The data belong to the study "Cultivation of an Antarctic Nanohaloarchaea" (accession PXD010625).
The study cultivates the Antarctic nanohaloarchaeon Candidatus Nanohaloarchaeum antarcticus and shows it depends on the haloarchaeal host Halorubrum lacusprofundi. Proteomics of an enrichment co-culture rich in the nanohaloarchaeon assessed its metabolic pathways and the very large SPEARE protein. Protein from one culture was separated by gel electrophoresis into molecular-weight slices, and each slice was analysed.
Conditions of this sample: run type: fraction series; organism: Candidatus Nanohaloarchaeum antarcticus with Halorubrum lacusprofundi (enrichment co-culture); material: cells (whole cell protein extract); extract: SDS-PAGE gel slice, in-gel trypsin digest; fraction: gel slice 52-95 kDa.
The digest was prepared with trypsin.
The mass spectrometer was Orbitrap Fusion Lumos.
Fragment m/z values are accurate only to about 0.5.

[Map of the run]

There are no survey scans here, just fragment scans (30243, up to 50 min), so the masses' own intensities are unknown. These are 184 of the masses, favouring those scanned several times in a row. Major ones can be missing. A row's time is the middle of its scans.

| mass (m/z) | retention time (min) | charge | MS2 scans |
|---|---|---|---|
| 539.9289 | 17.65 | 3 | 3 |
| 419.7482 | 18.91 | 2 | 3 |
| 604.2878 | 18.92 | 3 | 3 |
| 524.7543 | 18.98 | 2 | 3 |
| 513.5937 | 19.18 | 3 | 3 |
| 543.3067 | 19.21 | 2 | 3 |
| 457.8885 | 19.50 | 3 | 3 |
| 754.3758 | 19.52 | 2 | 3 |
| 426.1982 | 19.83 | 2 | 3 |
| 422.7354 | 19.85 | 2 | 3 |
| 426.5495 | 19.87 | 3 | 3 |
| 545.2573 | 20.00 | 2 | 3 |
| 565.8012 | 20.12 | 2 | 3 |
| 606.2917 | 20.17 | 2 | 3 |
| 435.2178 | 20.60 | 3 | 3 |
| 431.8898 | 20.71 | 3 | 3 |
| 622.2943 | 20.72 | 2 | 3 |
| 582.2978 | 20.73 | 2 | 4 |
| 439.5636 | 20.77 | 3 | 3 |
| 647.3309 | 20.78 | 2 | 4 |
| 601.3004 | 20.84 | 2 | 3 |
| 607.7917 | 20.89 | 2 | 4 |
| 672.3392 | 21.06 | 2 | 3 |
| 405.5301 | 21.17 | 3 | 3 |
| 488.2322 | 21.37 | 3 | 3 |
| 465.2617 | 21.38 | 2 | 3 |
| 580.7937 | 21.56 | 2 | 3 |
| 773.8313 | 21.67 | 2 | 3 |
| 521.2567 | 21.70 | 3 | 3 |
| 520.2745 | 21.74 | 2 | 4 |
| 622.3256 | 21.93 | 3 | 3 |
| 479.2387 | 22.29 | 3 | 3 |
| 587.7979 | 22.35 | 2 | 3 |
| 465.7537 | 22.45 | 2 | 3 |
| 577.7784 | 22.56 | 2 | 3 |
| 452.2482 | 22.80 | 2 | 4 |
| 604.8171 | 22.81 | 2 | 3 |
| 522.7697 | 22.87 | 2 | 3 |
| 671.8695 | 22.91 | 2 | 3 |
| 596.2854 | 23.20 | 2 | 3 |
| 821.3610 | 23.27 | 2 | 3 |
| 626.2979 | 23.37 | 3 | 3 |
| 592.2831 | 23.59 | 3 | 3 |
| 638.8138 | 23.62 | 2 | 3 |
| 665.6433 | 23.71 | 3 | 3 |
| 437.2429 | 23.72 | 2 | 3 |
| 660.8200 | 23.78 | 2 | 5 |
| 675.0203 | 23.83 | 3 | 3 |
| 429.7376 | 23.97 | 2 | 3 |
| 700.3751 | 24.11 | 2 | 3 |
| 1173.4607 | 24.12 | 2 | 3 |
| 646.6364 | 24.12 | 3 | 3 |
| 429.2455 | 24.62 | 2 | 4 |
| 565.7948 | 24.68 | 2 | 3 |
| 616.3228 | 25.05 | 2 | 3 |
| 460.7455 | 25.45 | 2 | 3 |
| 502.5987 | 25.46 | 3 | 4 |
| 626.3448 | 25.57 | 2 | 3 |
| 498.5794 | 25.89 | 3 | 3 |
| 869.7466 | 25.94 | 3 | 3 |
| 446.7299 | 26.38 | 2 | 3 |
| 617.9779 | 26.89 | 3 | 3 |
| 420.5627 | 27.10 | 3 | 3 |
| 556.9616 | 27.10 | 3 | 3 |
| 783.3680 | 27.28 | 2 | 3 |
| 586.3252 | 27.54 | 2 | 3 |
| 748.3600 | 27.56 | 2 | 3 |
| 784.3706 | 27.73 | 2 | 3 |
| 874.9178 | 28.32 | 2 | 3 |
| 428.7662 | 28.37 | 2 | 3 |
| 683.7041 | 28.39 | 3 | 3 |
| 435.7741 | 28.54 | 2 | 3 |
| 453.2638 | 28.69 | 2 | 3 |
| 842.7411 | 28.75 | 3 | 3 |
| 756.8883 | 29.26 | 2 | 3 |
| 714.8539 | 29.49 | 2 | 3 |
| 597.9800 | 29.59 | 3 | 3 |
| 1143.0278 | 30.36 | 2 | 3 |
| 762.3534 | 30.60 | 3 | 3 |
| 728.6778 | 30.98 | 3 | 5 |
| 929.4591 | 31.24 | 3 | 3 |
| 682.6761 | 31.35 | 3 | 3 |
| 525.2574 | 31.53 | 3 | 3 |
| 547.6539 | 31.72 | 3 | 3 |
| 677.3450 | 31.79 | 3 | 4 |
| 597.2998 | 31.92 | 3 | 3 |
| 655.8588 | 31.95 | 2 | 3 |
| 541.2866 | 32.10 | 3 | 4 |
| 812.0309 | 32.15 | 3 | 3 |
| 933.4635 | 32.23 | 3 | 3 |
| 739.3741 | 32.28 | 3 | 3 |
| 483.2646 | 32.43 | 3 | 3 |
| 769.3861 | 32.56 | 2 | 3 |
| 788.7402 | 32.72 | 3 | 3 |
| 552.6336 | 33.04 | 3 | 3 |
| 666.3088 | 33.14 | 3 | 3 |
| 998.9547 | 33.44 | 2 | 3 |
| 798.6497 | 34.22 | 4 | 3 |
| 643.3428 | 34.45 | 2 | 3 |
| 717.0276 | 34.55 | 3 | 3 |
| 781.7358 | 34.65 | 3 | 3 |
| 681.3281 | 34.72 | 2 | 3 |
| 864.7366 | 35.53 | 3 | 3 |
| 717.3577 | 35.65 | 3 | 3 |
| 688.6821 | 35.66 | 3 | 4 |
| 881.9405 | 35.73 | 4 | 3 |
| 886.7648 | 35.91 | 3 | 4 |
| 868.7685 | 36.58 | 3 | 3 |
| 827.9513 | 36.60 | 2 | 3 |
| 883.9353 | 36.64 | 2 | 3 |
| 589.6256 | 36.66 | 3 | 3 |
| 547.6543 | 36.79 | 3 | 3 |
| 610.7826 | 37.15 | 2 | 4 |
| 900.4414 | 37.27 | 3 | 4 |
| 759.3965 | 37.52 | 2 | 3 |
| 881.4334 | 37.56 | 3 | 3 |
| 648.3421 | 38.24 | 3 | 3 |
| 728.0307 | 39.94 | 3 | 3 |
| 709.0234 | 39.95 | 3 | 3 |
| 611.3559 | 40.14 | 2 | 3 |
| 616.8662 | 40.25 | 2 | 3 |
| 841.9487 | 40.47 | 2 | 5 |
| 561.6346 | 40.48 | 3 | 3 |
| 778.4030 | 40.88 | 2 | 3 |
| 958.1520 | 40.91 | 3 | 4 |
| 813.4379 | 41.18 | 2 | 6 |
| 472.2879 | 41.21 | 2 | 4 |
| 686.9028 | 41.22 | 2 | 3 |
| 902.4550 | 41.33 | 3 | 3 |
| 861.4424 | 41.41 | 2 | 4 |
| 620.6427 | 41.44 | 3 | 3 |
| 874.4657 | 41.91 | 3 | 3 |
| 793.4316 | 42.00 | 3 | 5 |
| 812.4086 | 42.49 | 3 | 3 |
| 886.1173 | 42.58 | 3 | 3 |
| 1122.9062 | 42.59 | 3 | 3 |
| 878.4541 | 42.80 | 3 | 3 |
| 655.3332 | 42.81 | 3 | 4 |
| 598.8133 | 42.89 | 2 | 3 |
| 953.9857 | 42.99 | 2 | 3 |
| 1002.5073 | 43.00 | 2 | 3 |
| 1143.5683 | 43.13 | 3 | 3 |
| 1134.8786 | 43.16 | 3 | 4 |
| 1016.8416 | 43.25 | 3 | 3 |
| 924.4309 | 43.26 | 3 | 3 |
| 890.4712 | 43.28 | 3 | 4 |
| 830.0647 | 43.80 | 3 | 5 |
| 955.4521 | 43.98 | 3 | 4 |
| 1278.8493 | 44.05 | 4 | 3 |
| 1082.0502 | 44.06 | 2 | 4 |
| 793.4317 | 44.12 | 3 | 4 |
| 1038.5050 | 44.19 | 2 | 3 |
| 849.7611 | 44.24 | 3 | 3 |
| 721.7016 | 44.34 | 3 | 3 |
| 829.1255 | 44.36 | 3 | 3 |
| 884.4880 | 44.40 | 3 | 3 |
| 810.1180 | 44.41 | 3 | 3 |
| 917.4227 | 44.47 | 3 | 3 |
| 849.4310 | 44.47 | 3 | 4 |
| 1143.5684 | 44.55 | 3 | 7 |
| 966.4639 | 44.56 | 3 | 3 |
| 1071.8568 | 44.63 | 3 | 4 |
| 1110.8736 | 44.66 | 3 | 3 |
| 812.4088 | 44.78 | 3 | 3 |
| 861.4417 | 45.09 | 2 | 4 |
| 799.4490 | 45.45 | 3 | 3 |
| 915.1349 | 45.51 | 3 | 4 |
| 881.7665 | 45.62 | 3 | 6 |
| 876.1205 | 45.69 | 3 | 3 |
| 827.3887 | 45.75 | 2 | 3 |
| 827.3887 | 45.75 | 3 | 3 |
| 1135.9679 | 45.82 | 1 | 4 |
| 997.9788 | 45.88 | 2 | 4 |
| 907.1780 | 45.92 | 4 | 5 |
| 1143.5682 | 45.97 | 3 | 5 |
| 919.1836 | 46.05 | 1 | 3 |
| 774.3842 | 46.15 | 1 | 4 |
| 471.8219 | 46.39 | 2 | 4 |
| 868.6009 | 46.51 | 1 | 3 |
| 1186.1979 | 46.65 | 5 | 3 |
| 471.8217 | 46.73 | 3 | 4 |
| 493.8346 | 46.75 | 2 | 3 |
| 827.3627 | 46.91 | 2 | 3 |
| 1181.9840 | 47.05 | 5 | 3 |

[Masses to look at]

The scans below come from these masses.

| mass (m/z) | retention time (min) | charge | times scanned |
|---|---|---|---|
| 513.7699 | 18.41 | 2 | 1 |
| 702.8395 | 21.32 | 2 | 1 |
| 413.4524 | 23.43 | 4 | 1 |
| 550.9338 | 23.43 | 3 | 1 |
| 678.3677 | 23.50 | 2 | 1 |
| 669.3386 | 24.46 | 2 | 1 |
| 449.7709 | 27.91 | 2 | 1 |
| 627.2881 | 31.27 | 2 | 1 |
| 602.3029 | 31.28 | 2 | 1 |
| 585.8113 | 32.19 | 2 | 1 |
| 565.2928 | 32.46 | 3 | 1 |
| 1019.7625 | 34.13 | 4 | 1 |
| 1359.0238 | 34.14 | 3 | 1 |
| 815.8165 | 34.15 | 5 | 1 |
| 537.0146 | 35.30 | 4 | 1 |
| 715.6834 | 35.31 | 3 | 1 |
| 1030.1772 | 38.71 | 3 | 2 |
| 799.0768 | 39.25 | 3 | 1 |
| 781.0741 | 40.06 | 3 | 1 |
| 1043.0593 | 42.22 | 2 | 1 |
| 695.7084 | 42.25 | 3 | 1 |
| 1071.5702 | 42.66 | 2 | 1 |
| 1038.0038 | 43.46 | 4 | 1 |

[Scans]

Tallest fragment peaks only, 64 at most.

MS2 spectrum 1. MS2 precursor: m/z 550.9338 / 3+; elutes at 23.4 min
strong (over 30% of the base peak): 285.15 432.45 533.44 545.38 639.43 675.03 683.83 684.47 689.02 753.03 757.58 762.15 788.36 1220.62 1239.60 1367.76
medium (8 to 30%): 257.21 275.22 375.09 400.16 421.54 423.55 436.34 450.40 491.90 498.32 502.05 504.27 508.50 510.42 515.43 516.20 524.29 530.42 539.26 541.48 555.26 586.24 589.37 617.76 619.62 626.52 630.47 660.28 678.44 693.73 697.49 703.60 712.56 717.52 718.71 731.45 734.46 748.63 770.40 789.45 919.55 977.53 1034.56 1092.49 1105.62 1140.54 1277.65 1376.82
ID: HFDADSDDRFAVKK [99%]
Identified fragments: a2 or y2-H2O at 257.21; y2 at 275.22; b2 at 285.15; b3 at 400.16; y7 2+ at 432.45; b9 2+ at 530.42; y9 2+ at 533.44; prec-H2O 3+ at 545.38; b5 at 586.24; y11 2+ at 626.52; b11-H2O 2+ at 630.47; b11 2+ at 639.43; y12 2+ at 683.83; b12 2+ at 689.02; y6-NH3 at 731.45; y6 or y13-H2O 2+ at 748.63; b13 2+ at 753.03; y13 2+ at 757.58; b7 at 788.36; b7 13C at 789.45; b11 at 1277.65; b12 at 1376.82

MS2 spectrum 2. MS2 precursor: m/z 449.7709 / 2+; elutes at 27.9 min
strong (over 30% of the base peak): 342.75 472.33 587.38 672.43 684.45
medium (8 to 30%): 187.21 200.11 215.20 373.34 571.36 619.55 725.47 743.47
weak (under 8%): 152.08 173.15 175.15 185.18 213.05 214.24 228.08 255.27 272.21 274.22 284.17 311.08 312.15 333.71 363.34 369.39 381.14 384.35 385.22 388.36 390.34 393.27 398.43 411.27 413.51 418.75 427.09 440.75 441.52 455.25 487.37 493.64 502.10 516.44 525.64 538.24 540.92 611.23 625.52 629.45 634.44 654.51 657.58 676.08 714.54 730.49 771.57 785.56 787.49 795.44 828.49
ID: LTPDVVVR [99%]
Identified fragments: y1 at 175.15; a2 at 187.21; b2 at 215.20; y2 at 274.22; b3 at 312.15; y6 2+ at 342.75; y3 at 373.34; y7 2+ at 393.27; y4 at 472.33; y5 at 587.38; y6 at 684.45; y7 at 785.56

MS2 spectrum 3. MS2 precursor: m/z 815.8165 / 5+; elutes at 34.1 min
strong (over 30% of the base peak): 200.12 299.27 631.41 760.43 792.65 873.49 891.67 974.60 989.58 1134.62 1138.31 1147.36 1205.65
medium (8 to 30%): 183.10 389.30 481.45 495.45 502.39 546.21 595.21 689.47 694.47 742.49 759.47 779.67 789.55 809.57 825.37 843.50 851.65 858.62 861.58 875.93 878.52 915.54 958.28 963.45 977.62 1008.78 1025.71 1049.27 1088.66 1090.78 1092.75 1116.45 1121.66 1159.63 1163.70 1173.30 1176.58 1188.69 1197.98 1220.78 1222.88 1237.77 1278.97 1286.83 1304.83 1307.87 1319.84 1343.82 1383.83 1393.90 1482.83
ID: AQVVVMQHPSVITAGYTPVFHAHTAQVAC(cam)TIEEINQK [99%]
Identified fragments: b2-NH3 at 183.10; b2 at 200.12; b3 at 299.27; y3 at 389.30; y4 at 502.39; y5 at 631.41; y6-H2O at 742.49; y6 at 760.43; y7 at 873.49; y8 at 974.60; y18 2+ at 1049.27; y9 at 1134.62; y20-H2O 2+ at 1138.31; y20 2+ at 1147.36; b11-NH3 at 1159.63; b11 at 1176.58; y21-H2O 2+ or y10-NH3 at 1188.69; y21 2+ at 1197.98; y10 at 1205.65; b24 2+ at 1286.83; y11 at 1304.83; y23 2+ at 1307.87; y25 2+ at 1393.90

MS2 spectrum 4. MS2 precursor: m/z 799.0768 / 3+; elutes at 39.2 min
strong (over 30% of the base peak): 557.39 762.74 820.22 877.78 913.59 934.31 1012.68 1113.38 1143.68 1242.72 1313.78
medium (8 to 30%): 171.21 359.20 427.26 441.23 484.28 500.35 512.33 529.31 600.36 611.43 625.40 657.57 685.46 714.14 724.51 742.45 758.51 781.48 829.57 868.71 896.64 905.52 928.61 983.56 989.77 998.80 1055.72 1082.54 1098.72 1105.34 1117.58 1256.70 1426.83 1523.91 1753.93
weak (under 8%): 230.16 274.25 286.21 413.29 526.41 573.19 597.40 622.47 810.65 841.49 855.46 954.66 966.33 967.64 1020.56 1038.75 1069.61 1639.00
ID: AVDNEIDDPLAVMVDLKGPEVR [99%]
Identified fragments: b2 at 171.21; y2 at 274.25; b3 at 286.21; y4 at 500.35; b5-NH3 at 512.33; b5 at 529.31; y5 at 557.39; b6-NH3 at 625.40; y12 2+ at 657.57; y6 at 685.46; y13 2+ at 714.14; y14 2+ at 762.74; y7-NH3 at 781.48; y15 2+ at 820.22; b8-NH3 at 855.46; y16-H2O 2+ at 868.71; y16 2+ at 877.78; y8 at 913.59; y17 2+ at 934.31; y18-H2O 2+ at 989.77; y18 2+ at 998.80; y9 at 1012.68; y19 2+ at 1055.72; b10 at 1082.54; y20 2+ at 1113.38; y10 at 1143.68; y11 at 1242.72; y12 at 1313.78; y13 at 1426.83; y14 at 1523.91; y15 at 1639.00; y16 at 1753.93

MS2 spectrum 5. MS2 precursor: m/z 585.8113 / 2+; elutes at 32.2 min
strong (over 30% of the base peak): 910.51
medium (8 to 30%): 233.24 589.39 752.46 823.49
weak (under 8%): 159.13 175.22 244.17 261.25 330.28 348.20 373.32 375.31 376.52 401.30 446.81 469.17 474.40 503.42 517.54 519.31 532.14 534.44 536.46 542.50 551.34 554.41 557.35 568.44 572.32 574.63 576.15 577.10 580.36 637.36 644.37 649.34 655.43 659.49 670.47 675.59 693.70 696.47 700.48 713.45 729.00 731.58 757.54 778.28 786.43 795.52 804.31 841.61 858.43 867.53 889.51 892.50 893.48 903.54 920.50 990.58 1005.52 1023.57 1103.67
ID: FLSAYDVTVR [99%]
Identified fragments: a2 at 233.24; b2 at 261.25; b3-H2O at 330.28; b3 at 348.20; y3 at 375.31; y8-H2O 2+ at 446.81; y4 at 474.40; prec-H2O 2+ at 577.10; y5 at 589.39; y6 at 752.46; b7-H2O at 778.28; y7 at 823.49; y8-H2O at 892.50; y8 at 910.51; y9 at 1023.57

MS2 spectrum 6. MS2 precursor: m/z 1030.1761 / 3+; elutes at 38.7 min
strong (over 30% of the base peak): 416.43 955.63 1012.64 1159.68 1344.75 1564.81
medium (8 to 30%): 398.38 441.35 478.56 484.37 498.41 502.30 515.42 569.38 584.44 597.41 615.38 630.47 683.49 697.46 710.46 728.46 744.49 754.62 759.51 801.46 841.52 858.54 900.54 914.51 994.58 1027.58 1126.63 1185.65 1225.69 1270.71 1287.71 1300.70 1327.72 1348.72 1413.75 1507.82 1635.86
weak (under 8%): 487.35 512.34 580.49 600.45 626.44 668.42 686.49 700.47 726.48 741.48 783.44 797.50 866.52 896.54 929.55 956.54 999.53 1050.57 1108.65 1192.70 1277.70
ID: ILDEEGAIDAVVNNAGYGQFGPVEDVPTAK [99%]
Identified fragments: y4-H2O at 398.38; y4 at 416.43; y9 2+ at 478.56; y5-NH3 at 498.41; y5 at 515.42; y11 2+ at 580.49; b5 at 600.45; y6 at 630.47; a7 at 700.47; b7-H2O at 710.46; b7 at 728.46; y7-H2O at 741.48; y7 at 759.51; b8 at 841.52; y8 at 858.54; y17-H2O 2+ at 866.52; y9 at 955.63; y10-H2O at 994.58; a10 at 999.53; y10 at 1012.64; b10 at 1027.58; b11-H2O at 1108.65; b11 at 1126.63; y11 at 1159.68; b12 at 1225.69; y12-NH3 at 1270.71; y12 at 1287.71; y26-H2O 2+ at 1300.70; y13-NH3 at 1327.72; y13 at 1344.75; y14 at 1507.82; y15 at 1564.81; y16 at 1635.86

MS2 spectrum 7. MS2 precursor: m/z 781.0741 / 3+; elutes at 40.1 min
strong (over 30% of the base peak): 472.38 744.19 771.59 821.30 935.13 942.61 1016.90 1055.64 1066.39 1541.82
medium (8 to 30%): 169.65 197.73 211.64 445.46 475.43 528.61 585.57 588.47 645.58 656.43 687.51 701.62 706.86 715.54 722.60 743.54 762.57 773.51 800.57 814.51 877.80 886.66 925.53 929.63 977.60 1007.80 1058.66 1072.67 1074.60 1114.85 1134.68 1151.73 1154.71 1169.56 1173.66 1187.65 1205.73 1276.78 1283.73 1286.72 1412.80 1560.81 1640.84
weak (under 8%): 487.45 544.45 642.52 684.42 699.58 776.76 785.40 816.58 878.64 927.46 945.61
ID: IPVYDLVEEEVIYGHLPAER [99%]
Identified fragments: y4 at 472.38; y9 2+ at 528.61; b5 at 588.47; y11 2+ at 642.52; b6-NH3 at 684.42; y12 2+ at 706.86; y6 at 722.60; y19 3+ at 743.54; y13-H2O 2+ or y7-NH3 at 762.57; y13 2+ at 771.59; b7 at 800.57; y14 2+ at 821.30; y15 2+ at 877.80; y8-NH3 at 925.53; b8 at 929.63; y16 2+ at 935.13; y8 at 942.61; y17-H2O 2+ at 1007.80; y17 2+ at 1016.90; y9 at 1055.64; b9 at 1058.66; y18 2+ at 1066.39; y19 2+ at 1114.85; y10 at 1154.71; b10 at 1187.65; y11 at 1283.73; b11 at 1286.72; y12 at 1412.80; y13 at 1541.82; y14 at 1640.84

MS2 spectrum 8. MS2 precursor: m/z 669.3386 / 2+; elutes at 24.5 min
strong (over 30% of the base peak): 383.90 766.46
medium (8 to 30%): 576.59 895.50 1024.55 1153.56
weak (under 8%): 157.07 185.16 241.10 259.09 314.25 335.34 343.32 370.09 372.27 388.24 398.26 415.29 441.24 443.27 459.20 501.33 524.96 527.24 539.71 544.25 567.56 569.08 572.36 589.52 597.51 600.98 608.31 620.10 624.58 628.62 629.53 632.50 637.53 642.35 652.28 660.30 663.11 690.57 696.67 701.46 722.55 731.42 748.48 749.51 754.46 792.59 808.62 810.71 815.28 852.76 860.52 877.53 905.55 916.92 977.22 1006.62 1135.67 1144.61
ID: ALEEEPPAGTPAR [99%]
Identified fragments: b2 at 185.16; b3 at 314.25; y3 at 343.32; y8 2+ at 383.90; b4 at 443.27; y5 at 501.33; a5 at 544.25; y8 at 766.46; y9-H2O at 877.53; y9 at 895.50; y10-H2O at 1006.62; y10 at 1024.55; y11 at 1153.56

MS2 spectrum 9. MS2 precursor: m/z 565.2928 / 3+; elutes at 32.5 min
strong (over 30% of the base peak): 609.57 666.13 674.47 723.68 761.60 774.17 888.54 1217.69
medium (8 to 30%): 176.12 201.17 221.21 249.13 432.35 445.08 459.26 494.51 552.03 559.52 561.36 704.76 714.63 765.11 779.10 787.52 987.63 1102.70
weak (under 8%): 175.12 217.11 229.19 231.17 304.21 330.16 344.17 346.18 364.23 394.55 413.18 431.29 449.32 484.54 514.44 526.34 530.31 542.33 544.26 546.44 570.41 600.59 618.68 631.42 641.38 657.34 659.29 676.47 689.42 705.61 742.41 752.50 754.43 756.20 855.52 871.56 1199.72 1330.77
ID: FTDIDDVTLIEKER [99%]
Identified fragments: y1 at 175.12; a2 at 221.21; b2-H2O at 231.17; b2 at 249.13; y2 at 304.21; b3-H2O at 346.18; b3 at 364.23; y3 at 432.35; y7 2+ at 445.08; a4 at 449.32; b4-H2O at 459.26; y8 2+ at 494.51; y4-NH3 at 544.26; y9 2+ at 552.03; prec-H2O 3+ at 559.52; y4 at 561.36; y10 2+ at 609.57; y11 2+ at 666.13; y5 at 674.47; b6-H2O at 689.42; y12-H2O 2+ at 714.63; y12 2+ at 723.68; y13-H2O 2+ at 765.11; y13 2+ at 774.17; y6 at 787.52; y7-NH3 at 871.56; y7 at 888.54; y8 at 987.63; y9 at 1102.70; y10 at 1217.69; y11 at 1330.77

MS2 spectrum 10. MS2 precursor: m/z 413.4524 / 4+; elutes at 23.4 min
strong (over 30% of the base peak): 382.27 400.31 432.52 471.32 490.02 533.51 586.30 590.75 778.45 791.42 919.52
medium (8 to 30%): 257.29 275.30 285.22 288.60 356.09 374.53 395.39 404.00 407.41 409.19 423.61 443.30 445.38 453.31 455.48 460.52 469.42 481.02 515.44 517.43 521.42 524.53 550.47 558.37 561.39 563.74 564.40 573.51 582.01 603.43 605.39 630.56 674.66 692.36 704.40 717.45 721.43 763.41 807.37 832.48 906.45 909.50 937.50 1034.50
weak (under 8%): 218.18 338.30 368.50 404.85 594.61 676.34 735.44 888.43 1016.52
The same neutral mass as scan 1, at another charge and at about the same time. Shared peaks include scan 1's b2, b3, b5, y2, y7 2+ and y9 2+.
ID: HFDADSDDRFAVKK [99%]
Identified fragments: y2-H2O or a2 at 257.29; y2 at 275.30; b2 at 285.22; y3 at 374.53; b3-H2O at 382.27; b3 at 400.31; prec-H2O 4+ at 409.19; y7 2+ at 432.52; a4 or b8-H2O 2+ at 443.30; y4 at 445.38; b4-H2O at 453.31; b4 at 471.32; y8 2+ at 490.02; b9-H2O 2+ at 521.42; y9 2+ at 533.51; a5 at 558.37; b5 at 586.30; y10 2+ at 590.75

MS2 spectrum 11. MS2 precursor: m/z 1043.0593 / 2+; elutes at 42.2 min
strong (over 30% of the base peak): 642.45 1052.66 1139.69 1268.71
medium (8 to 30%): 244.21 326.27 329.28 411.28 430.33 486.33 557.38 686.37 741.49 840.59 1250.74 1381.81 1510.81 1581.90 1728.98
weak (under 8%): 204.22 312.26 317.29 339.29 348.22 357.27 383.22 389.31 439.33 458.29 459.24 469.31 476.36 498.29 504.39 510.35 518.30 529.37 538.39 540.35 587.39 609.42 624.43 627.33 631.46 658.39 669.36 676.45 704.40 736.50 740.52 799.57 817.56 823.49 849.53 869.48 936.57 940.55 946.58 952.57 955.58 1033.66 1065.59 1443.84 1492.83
ID: SVGLFAEIESPDVVPDLIGK [99%]
Identified fragments: y2 at 204.22; b3 at 244.21; y3 at 317.29; a4 at 329.28; b4-H2O at 339.29; b4 at 357.27; y4 at 430.33; a5 at 476.36; b5-H2O at 486.33; b5 at 504.39; b6-H2O at 557.38; y6-H2O at 624.43; y6 at 642.45; a7 at 676.45; b7-H2O at 686.37; b7 at 704.40; y7 at 741.49; b8-H2O at 799.57; b8 at 817.56; y8-NH3 at 823.49; y8 at 840.59; b9 at 946.58; y9 at 955.58; b10 at 1033.66; y10 at 1052.66; y11 at 1139.69; y12-H2O at 1250.74; y12 at 1268.71; y13 at 1381.81; b14 at 1443.84; y14-H2O at 1492.83; y14 at 1510.81; y15 at 1581.90; y16 at 1728.98

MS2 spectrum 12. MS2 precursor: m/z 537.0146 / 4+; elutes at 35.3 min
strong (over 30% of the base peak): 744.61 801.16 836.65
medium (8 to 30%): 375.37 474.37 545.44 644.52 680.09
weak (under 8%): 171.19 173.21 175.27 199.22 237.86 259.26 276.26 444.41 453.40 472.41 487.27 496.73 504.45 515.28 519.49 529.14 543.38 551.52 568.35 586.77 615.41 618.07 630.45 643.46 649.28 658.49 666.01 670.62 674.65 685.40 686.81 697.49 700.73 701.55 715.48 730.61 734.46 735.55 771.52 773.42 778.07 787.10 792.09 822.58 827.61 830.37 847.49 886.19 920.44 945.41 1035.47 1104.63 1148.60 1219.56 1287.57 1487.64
ID: SLDHDFDDRWAELAVVTR [99%]
Identified fragments: y4 2+ at 237.86; y2 at 276.26; y3 at 375.37; y4 at 474.37; y5 at 545.44; b5 at 568.35; b10 2+ at 644.52; b11 2+ at 680.09; b6 at 715.48; b12-H2O 2+ at 735.55; b12 2+ at 744.61; b13-H2O 2+ at 792.09; b13 2+ at 801.16; b14-H2O 2+ at 827.61; b7 at 830.37; b14 2+ at 836.65; b15 2+ at 886.19; b10 at 1287.57; b12 at 1487.64

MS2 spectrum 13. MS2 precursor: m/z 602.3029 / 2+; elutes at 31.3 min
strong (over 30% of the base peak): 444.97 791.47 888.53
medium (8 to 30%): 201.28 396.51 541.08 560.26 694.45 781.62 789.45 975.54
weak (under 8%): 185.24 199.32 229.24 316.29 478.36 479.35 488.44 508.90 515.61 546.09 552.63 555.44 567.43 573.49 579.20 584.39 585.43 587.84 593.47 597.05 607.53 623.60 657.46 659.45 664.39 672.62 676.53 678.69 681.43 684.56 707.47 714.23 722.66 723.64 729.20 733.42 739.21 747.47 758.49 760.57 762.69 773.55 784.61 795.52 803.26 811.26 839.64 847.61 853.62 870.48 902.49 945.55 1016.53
ID: DLSPPSEFVGR [90%]
Identified fragments: a2 at 201.28; b2 at 229.24; b3 at 316.29; y7 2+ at 396.51; y8 2+ at 444.97; y4 at 478.36; y6 at 694.45; y7-H2O at 773.55; y7 at 791.47; y8-H2O at 870.48; y8 at 888.53; y9 at 975.54

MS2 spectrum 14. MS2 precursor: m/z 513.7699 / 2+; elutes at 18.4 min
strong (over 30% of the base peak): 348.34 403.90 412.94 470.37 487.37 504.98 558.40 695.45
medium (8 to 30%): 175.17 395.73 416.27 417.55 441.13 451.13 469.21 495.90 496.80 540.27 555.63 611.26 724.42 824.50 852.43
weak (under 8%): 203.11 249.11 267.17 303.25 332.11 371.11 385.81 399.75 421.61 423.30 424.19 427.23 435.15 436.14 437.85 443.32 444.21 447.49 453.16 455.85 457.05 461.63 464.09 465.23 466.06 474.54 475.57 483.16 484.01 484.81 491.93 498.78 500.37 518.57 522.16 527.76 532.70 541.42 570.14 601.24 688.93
ID: SDEHAALKR [99%]
Identified fragments: y1 at 175.17; b2 at 203.11; y2 at 303.25; b3 at 332.11; y6 2+ at 348.34; y7-H2O 2+ at 403.90; y7 2+ at 412.94; y3 at 416.27; b4-H2O at 451.13; b4 at 469.21; y8 2+ or y4-NH3 at 470.37; y4 at 487.37; prec-H2O 2+ at 504.98; b5-H2O at 522.16; b5 at 540.27; y5 at 558.40; b6 at 611.26; y6 at 695.45; b7 at 724.42; y7 at 824.50; b8 at 852.43

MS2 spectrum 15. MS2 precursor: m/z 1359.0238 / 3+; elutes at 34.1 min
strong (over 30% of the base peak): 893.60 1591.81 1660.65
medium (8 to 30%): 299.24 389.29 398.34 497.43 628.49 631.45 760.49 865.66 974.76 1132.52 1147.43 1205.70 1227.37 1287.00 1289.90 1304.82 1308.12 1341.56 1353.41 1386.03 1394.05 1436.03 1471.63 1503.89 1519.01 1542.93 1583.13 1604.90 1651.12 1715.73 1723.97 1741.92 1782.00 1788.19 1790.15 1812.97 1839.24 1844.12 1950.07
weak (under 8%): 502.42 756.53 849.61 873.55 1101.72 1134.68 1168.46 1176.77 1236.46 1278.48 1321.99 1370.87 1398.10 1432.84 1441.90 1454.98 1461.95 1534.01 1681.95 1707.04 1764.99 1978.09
The same neutral mass as scan 3, in a different charge state and at about the same time. Recurring here: that scan's y7, y8, y9, y10, y11, y20 2+, y23 2+ and y25 2+.
ID: AQVVVMQHPSVITAGYTPVFHAHTAQVAC(cam)TIEEINQK [99%]
Identified fragments: b3 at 299.24; y3 at 389.29; b4 at 398.34; b5 at 497.43; y4 at 502.42; b6 at 628.49; y5 at 631.45; b7 at 756.53; y6 at 760.49; a8 at 865.66; y7 at 873.55; b8 at 893.60; y8 at 974.76; b21 2+ at 1132.52; y9 at 1134.68; y20 2+ at 1147.43; b11 at 1176.77; y10 at 1205.70; b23 2+ at 1236.46; b24 2+ at 1287.00; b12 at 1289.90; y11 at 1304.82; y23 2+ at 1308.12; prec-H2O 3+ at 1353.41; y25 2+ at 1394.05; y12 at 1432.84; b27 2+ at 1436.03; b14 at 1461.95; b28 2+ at 1471.63; y13 at 1503.89; b15 at 1519.01; y29-H2O 2+ at 1583.13; y29 2+ at 1591.81; y14 at 1604.90; y30 2+ at 1660.65; b16 at 1681.95; y15-H2O at 1723.97; y15 at 1741.92; b17-H2O at 1764.99; y32 2+ at 1790.15; y16 at 1812.97; b34 2+ at 1844.12; y17 at 1950.07

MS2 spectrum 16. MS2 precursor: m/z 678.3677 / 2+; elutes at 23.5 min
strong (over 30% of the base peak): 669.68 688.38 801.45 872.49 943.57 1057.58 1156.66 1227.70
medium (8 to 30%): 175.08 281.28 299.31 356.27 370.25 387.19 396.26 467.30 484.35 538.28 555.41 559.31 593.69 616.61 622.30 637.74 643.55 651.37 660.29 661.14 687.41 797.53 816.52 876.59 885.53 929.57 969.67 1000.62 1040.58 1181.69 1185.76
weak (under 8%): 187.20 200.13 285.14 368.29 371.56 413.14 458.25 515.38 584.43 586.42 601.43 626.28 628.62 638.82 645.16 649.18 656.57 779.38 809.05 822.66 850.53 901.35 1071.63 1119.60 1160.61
ID: KAVNAALETAPDR [99%]
Identified fragments: y1 at 175.08; b2 at 200.13; b3-H2O at 281.28; b3 at 299.31; y3-NH3 at 370.25; y3 at 387.19; b4-NH3 at 396.26; y4 at 458.25; b5-NH3 at 467.30; b5 at 484.35; b6-NH3 at 538.28; b6 at 555.41; y5 at 559.31; b7-NH3 at 651.37; prec-H2O 2+ at 669.68; y6 at 688.38; b8-H2O at 779.38; b8 at 797.53; y7 at 801.45; y8 at 872.49; y9 at 943.57; b10 at 969.67; y10-NH3 at 1040.58; y10 at 1057.58; y11 at 1156.66; b12 at 1181.69; y12 at 1227.70

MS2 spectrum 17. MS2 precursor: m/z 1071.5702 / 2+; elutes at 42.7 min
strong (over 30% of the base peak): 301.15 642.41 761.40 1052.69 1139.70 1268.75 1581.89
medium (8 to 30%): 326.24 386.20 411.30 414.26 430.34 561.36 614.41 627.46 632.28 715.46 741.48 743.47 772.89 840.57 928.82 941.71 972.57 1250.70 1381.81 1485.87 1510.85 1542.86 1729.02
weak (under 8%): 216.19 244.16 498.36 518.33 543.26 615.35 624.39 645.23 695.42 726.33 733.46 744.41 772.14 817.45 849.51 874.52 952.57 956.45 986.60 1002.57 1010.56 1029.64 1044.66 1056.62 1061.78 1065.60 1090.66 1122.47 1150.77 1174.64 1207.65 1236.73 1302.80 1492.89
Relative to scan 11, this peptide measures about 57.02 Da heavier. Shared peaks include scan 11's y8, y10, y11, y12, y13, y14, y15 and y16. Shifted by that mass: scan 11's b3 to 301.15, b4 to 414.26, b5 to 561.36, b7 to 761.40, b8 to 874.52.
ID: (cam)-SVGLFAEIESPDVVPDLIGK [65%]; or none of these [35%]
Identified fragments: a2 at 216.19; b2 at 244.16; b3 at 301.15; a4 at 386.20; b4 at 414.26; y4 at 430.34; b5-H2O at 543.26; b5 at 561.36; b6-H2O at 614.41; y6-H2O at 624.39; b6 at 632.28; y6 at 642.41; a7 at 733.46; y7 at 741.48; b7-H2O at 743.47; b7 at 761.40; y8 at 840.57; b8 at 874.52; y10 at 1052.69; b10 at 1090.66; y11 at 1139.70; y12-H2O at 1250.70; y12 at 1268.75; b12 at 1302.80; y13 at 1381.81; y14-H2O at 1492.89; y14 at 1510.85; y15 at 1581.89; y16 at 1729.02

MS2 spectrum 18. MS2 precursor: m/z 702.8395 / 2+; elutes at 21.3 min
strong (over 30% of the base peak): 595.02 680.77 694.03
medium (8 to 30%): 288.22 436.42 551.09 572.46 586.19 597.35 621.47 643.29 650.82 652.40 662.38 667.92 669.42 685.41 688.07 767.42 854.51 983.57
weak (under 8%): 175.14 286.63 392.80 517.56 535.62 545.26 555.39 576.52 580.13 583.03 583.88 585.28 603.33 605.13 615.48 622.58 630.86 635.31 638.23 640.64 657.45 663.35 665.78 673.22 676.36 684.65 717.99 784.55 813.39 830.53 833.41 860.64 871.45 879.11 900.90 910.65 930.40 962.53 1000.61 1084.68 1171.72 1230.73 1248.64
ID: TDSTESPDLQRR [99%]
Identified fragments: y1 at 175.14; y6 2+ at 392.80; y7 2+ at 436.42; y4-NH3 at 555.39; y4 at 572.46; y10-H2O 2+ at 586.19; y10 2+ at 595.02; b6-H2O at 603.33; b6 at 621.47; y11 2+ at 652.40; y5-H2O at 669.42; prec-H2O 2+ at 694.03; y6-NH3 at 767.42; y6 at 784.55; b8 at 833.41; y7-NH3 at 854.51; y7 at 871.45; y8-NH3 at 983.57; y8 at 1000.61; y9-NH3 at 1084.68; y10-NH3 at 1171.72; b11 at 1230.73

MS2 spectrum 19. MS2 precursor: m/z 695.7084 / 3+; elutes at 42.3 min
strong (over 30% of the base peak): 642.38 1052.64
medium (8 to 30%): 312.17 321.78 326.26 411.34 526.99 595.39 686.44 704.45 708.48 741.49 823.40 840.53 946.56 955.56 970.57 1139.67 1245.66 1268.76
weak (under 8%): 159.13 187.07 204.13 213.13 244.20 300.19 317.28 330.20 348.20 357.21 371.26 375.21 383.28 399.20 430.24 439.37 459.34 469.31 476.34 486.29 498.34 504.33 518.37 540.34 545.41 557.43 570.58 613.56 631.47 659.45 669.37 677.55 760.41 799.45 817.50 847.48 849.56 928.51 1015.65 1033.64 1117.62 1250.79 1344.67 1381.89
The same neutral mass as scan 11, at another charge and at about the same time. The peaks in common include scan 11's y6, y7, y8, y9, y10, y11, y12 and y13.
ID: SVGLFAEIESPDVVPDLIGK [99%]
Identified fragments: y2 at 204.13; b3 at 244.20; y3-NH3 at 300.19; y3 at 317.28; y6 2+ at 321.78; b4 at 357.21; y7 2+ at 371.26; y4 at 430.24; a5 at 476.34; b5-H2O at 486.29; b5 at 504.33; y10 2+ at 526.99; y5 at 545.41; y11 2+ at 570.58; y6 at 642.38; b7-H2O at 686.44; b7 at 704.45; y7 at 741.49; b8-H2O at 799.45; b8 at 817.50; y8 at 840.53; b9-H2O at 928.51; b9 at 946.56; y9 at 955.56; b10-H2O at 1015.65; b10 at 1033.64; y10 at 1052.64; y11 at 1139.67; b12 at 1245.66; y12 at 1268.76; b13 at 1344.67; y13 at 1381.89

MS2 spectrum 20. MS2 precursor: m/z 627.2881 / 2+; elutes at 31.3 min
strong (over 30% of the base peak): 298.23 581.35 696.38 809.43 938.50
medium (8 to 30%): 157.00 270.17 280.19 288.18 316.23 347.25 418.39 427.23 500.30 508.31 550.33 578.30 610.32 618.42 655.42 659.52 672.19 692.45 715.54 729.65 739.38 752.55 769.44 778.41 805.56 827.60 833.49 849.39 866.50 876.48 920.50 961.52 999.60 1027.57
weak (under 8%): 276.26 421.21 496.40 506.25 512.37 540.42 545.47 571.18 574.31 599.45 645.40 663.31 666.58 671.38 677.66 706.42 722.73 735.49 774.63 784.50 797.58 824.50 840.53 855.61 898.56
ID: EWEIDYAAEK [99%]
Identified fragments: y2 at 276.26; a2 at 288.18; b2-H2O at 298.23; b2 at 316.23; y3 at 347.25; y4 at 418.39; b3-H2O at 427.23; b4-H2O at 540.42; y5 at 581.35; prec-H2O 2+ at 618.42; a5 at 645.40; y6 at 696.38; y7 at 809.43; y8-H2O at 920.50; y8 at 938.50

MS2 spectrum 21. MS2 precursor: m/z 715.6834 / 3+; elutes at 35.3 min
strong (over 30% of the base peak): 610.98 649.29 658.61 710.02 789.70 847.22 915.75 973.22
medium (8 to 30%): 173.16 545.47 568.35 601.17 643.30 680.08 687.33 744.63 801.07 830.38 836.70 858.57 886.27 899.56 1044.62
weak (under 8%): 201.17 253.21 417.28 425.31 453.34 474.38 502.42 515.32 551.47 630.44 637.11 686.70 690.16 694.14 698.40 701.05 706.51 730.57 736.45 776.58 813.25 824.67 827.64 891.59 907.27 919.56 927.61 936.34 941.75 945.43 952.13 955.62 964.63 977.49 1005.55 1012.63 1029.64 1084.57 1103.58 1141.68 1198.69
The same neutral mass as scan 12, at another charge and at about the same time. The peaks in common include that scan's b7, b11 2+, b12 2+, b13 2+, b14 2+, b15 2+, y4 and y5.
ID: SLDHDFDDRWAELAVVTR [99%]
Identified fragments: a2 at 173.16; b2 at 201.17; a4 at 425.31; b4 at 453.34; y4 at 474.38; y5 at 545.47; b9 2+ at 551.47; b5 at 568.35; y10 2+ at 601.17; y15 3+ at 610.98; y16 3+ at 649.29; y11 2+ or y6 at 658.61; b11 2+ at 680.08; prec-H2O 3+ at 710.02; b12 2+ at 744.63; y13 2+ at 789.70; b13 2+ at 801.07; b7 at 830.38; b14 2+ at 836.70; y14 2+ at 847.22; y8 at 858.57; b15 2+ at 886.27; y15 2+ at 915.75; b8 at 945.43; y16 2+ at 973.22; y17 2+ at 1029.64; y9 at 1044.62

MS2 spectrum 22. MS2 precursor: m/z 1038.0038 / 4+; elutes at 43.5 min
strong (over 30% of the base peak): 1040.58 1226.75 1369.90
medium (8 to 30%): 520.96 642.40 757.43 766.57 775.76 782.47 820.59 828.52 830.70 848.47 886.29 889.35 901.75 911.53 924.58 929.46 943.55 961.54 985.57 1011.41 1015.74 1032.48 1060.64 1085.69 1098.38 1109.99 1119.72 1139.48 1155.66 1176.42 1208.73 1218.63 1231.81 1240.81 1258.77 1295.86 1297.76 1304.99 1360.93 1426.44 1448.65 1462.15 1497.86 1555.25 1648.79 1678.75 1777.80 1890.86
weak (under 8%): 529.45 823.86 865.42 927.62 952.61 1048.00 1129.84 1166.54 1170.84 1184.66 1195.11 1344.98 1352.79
ID: AELSDHEFTSDTDTEVIPHLIEEELAADPDADLLAAVR as its M+1 isotope [99%]
Identified fragments: y10 2+ at 520.96; y5 at 529.45; y6 at 642.40; y7 at 757.43; b7 at 782.47; y8 at 828.52; b16 2+ at 889.35; b8 at 929.46; y9 at 943.55; y28 3+ at 1011.41; y10 at 1040.58; b20 2+ at 1119.72; y21 2+ at 1129.84; y11 at 1155.66; b21 2+ at 1176.42; y12-H2O at 1208.73; y12 at 1226.75; b22-H2O 2+ at 1231.81; b22 2+ at 1240.81; y13 at 1297.76; b23 2+ at 1304.99; b24 2+ at 1369.90; b25 2+ at 1426.44; b13 at 1448.65; b26 2+ at 1462.15; b15 at 1678.75; b16 at 1777.80; b17 at 1890.86

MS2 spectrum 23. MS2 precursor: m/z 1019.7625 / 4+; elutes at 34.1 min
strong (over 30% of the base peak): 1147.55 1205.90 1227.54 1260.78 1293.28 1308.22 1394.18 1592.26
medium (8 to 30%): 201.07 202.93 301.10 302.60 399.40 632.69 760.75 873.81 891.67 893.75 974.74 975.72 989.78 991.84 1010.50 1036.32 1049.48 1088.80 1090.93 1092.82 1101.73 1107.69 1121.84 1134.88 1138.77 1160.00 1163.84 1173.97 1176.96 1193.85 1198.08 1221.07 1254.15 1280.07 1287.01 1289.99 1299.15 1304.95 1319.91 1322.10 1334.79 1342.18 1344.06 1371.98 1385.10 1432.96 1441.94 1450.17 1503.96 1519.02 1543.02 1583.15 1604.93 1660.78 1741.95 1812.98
Relative to scan 15, this peptide measures about 0.97 Da heavier. The peaks in common include scan 15's y8, y9, y10, y11, y20 2+, y23 2+, y25 2+ and y29 2+.
ID: AQVVVMQHPSVITAGYTPVFHAHTAQ(deam)VAC(cam)TIEEINQK [85%]; or none of these [15%]
Identified fragments: y6 at 760.75; y7 at 873.81; b8 at 893.75; y8 at 974.74; y9 at 1134.88; y20 2+ at 1147.55; b11 at 1176.96; y10 at 1205.90; y22 2+ at 1280.07; b24 2+ or y11-H2O at 1287.01; b12 at 1289.99; y35 3+ at 1293.28; y11 at 1304.95; y23 2+ at 1308.22; y24 2+ at 1344.06; y25 2+ at 1394.18; y26-H2O 2+ at 1441.94; b15 at 1519.02; b29-H2O 2+ at 1543.02; y29 2+ at 1592.26

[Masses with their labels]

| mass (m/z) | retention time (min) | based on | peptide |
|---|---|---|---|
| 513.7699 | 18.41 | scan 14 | SDEHAALKR |
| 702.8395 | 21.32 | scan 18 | TDSTESPDLQRR |
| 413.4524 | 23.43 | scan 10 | HFDADSDDRFAVKK |
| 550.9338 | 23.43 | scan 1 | HFDADSDDRFAVKK |
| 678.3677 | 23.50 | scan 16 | KAVNAALETAPDR |
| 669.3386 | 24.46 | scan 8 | ALEEEPPAGTPAR |
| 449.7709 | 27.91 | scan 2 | LTPDVVVR |
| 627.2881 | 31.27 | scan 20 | EWEIDYAAEK |
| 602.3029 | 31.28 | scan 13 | DLSPPSEFVGR |
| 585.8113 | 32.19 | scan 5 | FLSAYDVTVR |
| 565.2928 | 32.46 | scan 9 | FTDIDDVTLIEKER |
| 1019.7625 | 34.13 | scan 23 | AQVVVMQHPSVITAGYTPVFHAHTAQ(deam)VAC(cam)TIEEINQK |
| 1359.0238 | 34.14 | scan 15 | AQVVVMQHPSVITAGYTPVFHAHTAQVAC(cam)TIEEINQK |
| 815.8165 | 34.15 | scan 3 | AQVVVMQHPSVITAGYTPVFHAHTAQVAC(cam)TIEEINQK |
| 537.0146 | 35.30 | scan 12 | SLDHDFDDRWAELAVVTR |
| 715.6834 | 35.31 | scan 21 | SLDHDFDDRWAELAVVTR |
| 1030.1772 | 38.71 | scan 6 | ILDEEGAIDAVVNNAGYGQFGPVEDVPTAK |
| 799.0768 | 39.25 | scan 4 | AVDNEIDDPLAVMVDLKGPEVR |
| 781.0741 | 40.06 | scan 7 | IPVYDLVEEEVIYGHLPAER |
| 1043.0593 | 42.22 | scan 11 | SVGLFAEIESPDVVPDLIGK |
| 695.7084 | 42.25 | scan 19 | SVGLFAEIESPDVVPDLIGK |
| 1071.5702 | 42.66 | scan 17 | (cam)-SVGLFAEIESPDVVPDLIGK (uncertain) |
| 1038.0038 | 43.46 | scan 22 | AELSDHEFTSDTDTEVIPHLIEEELAADPDADLLAAVR as its M+1 isotope |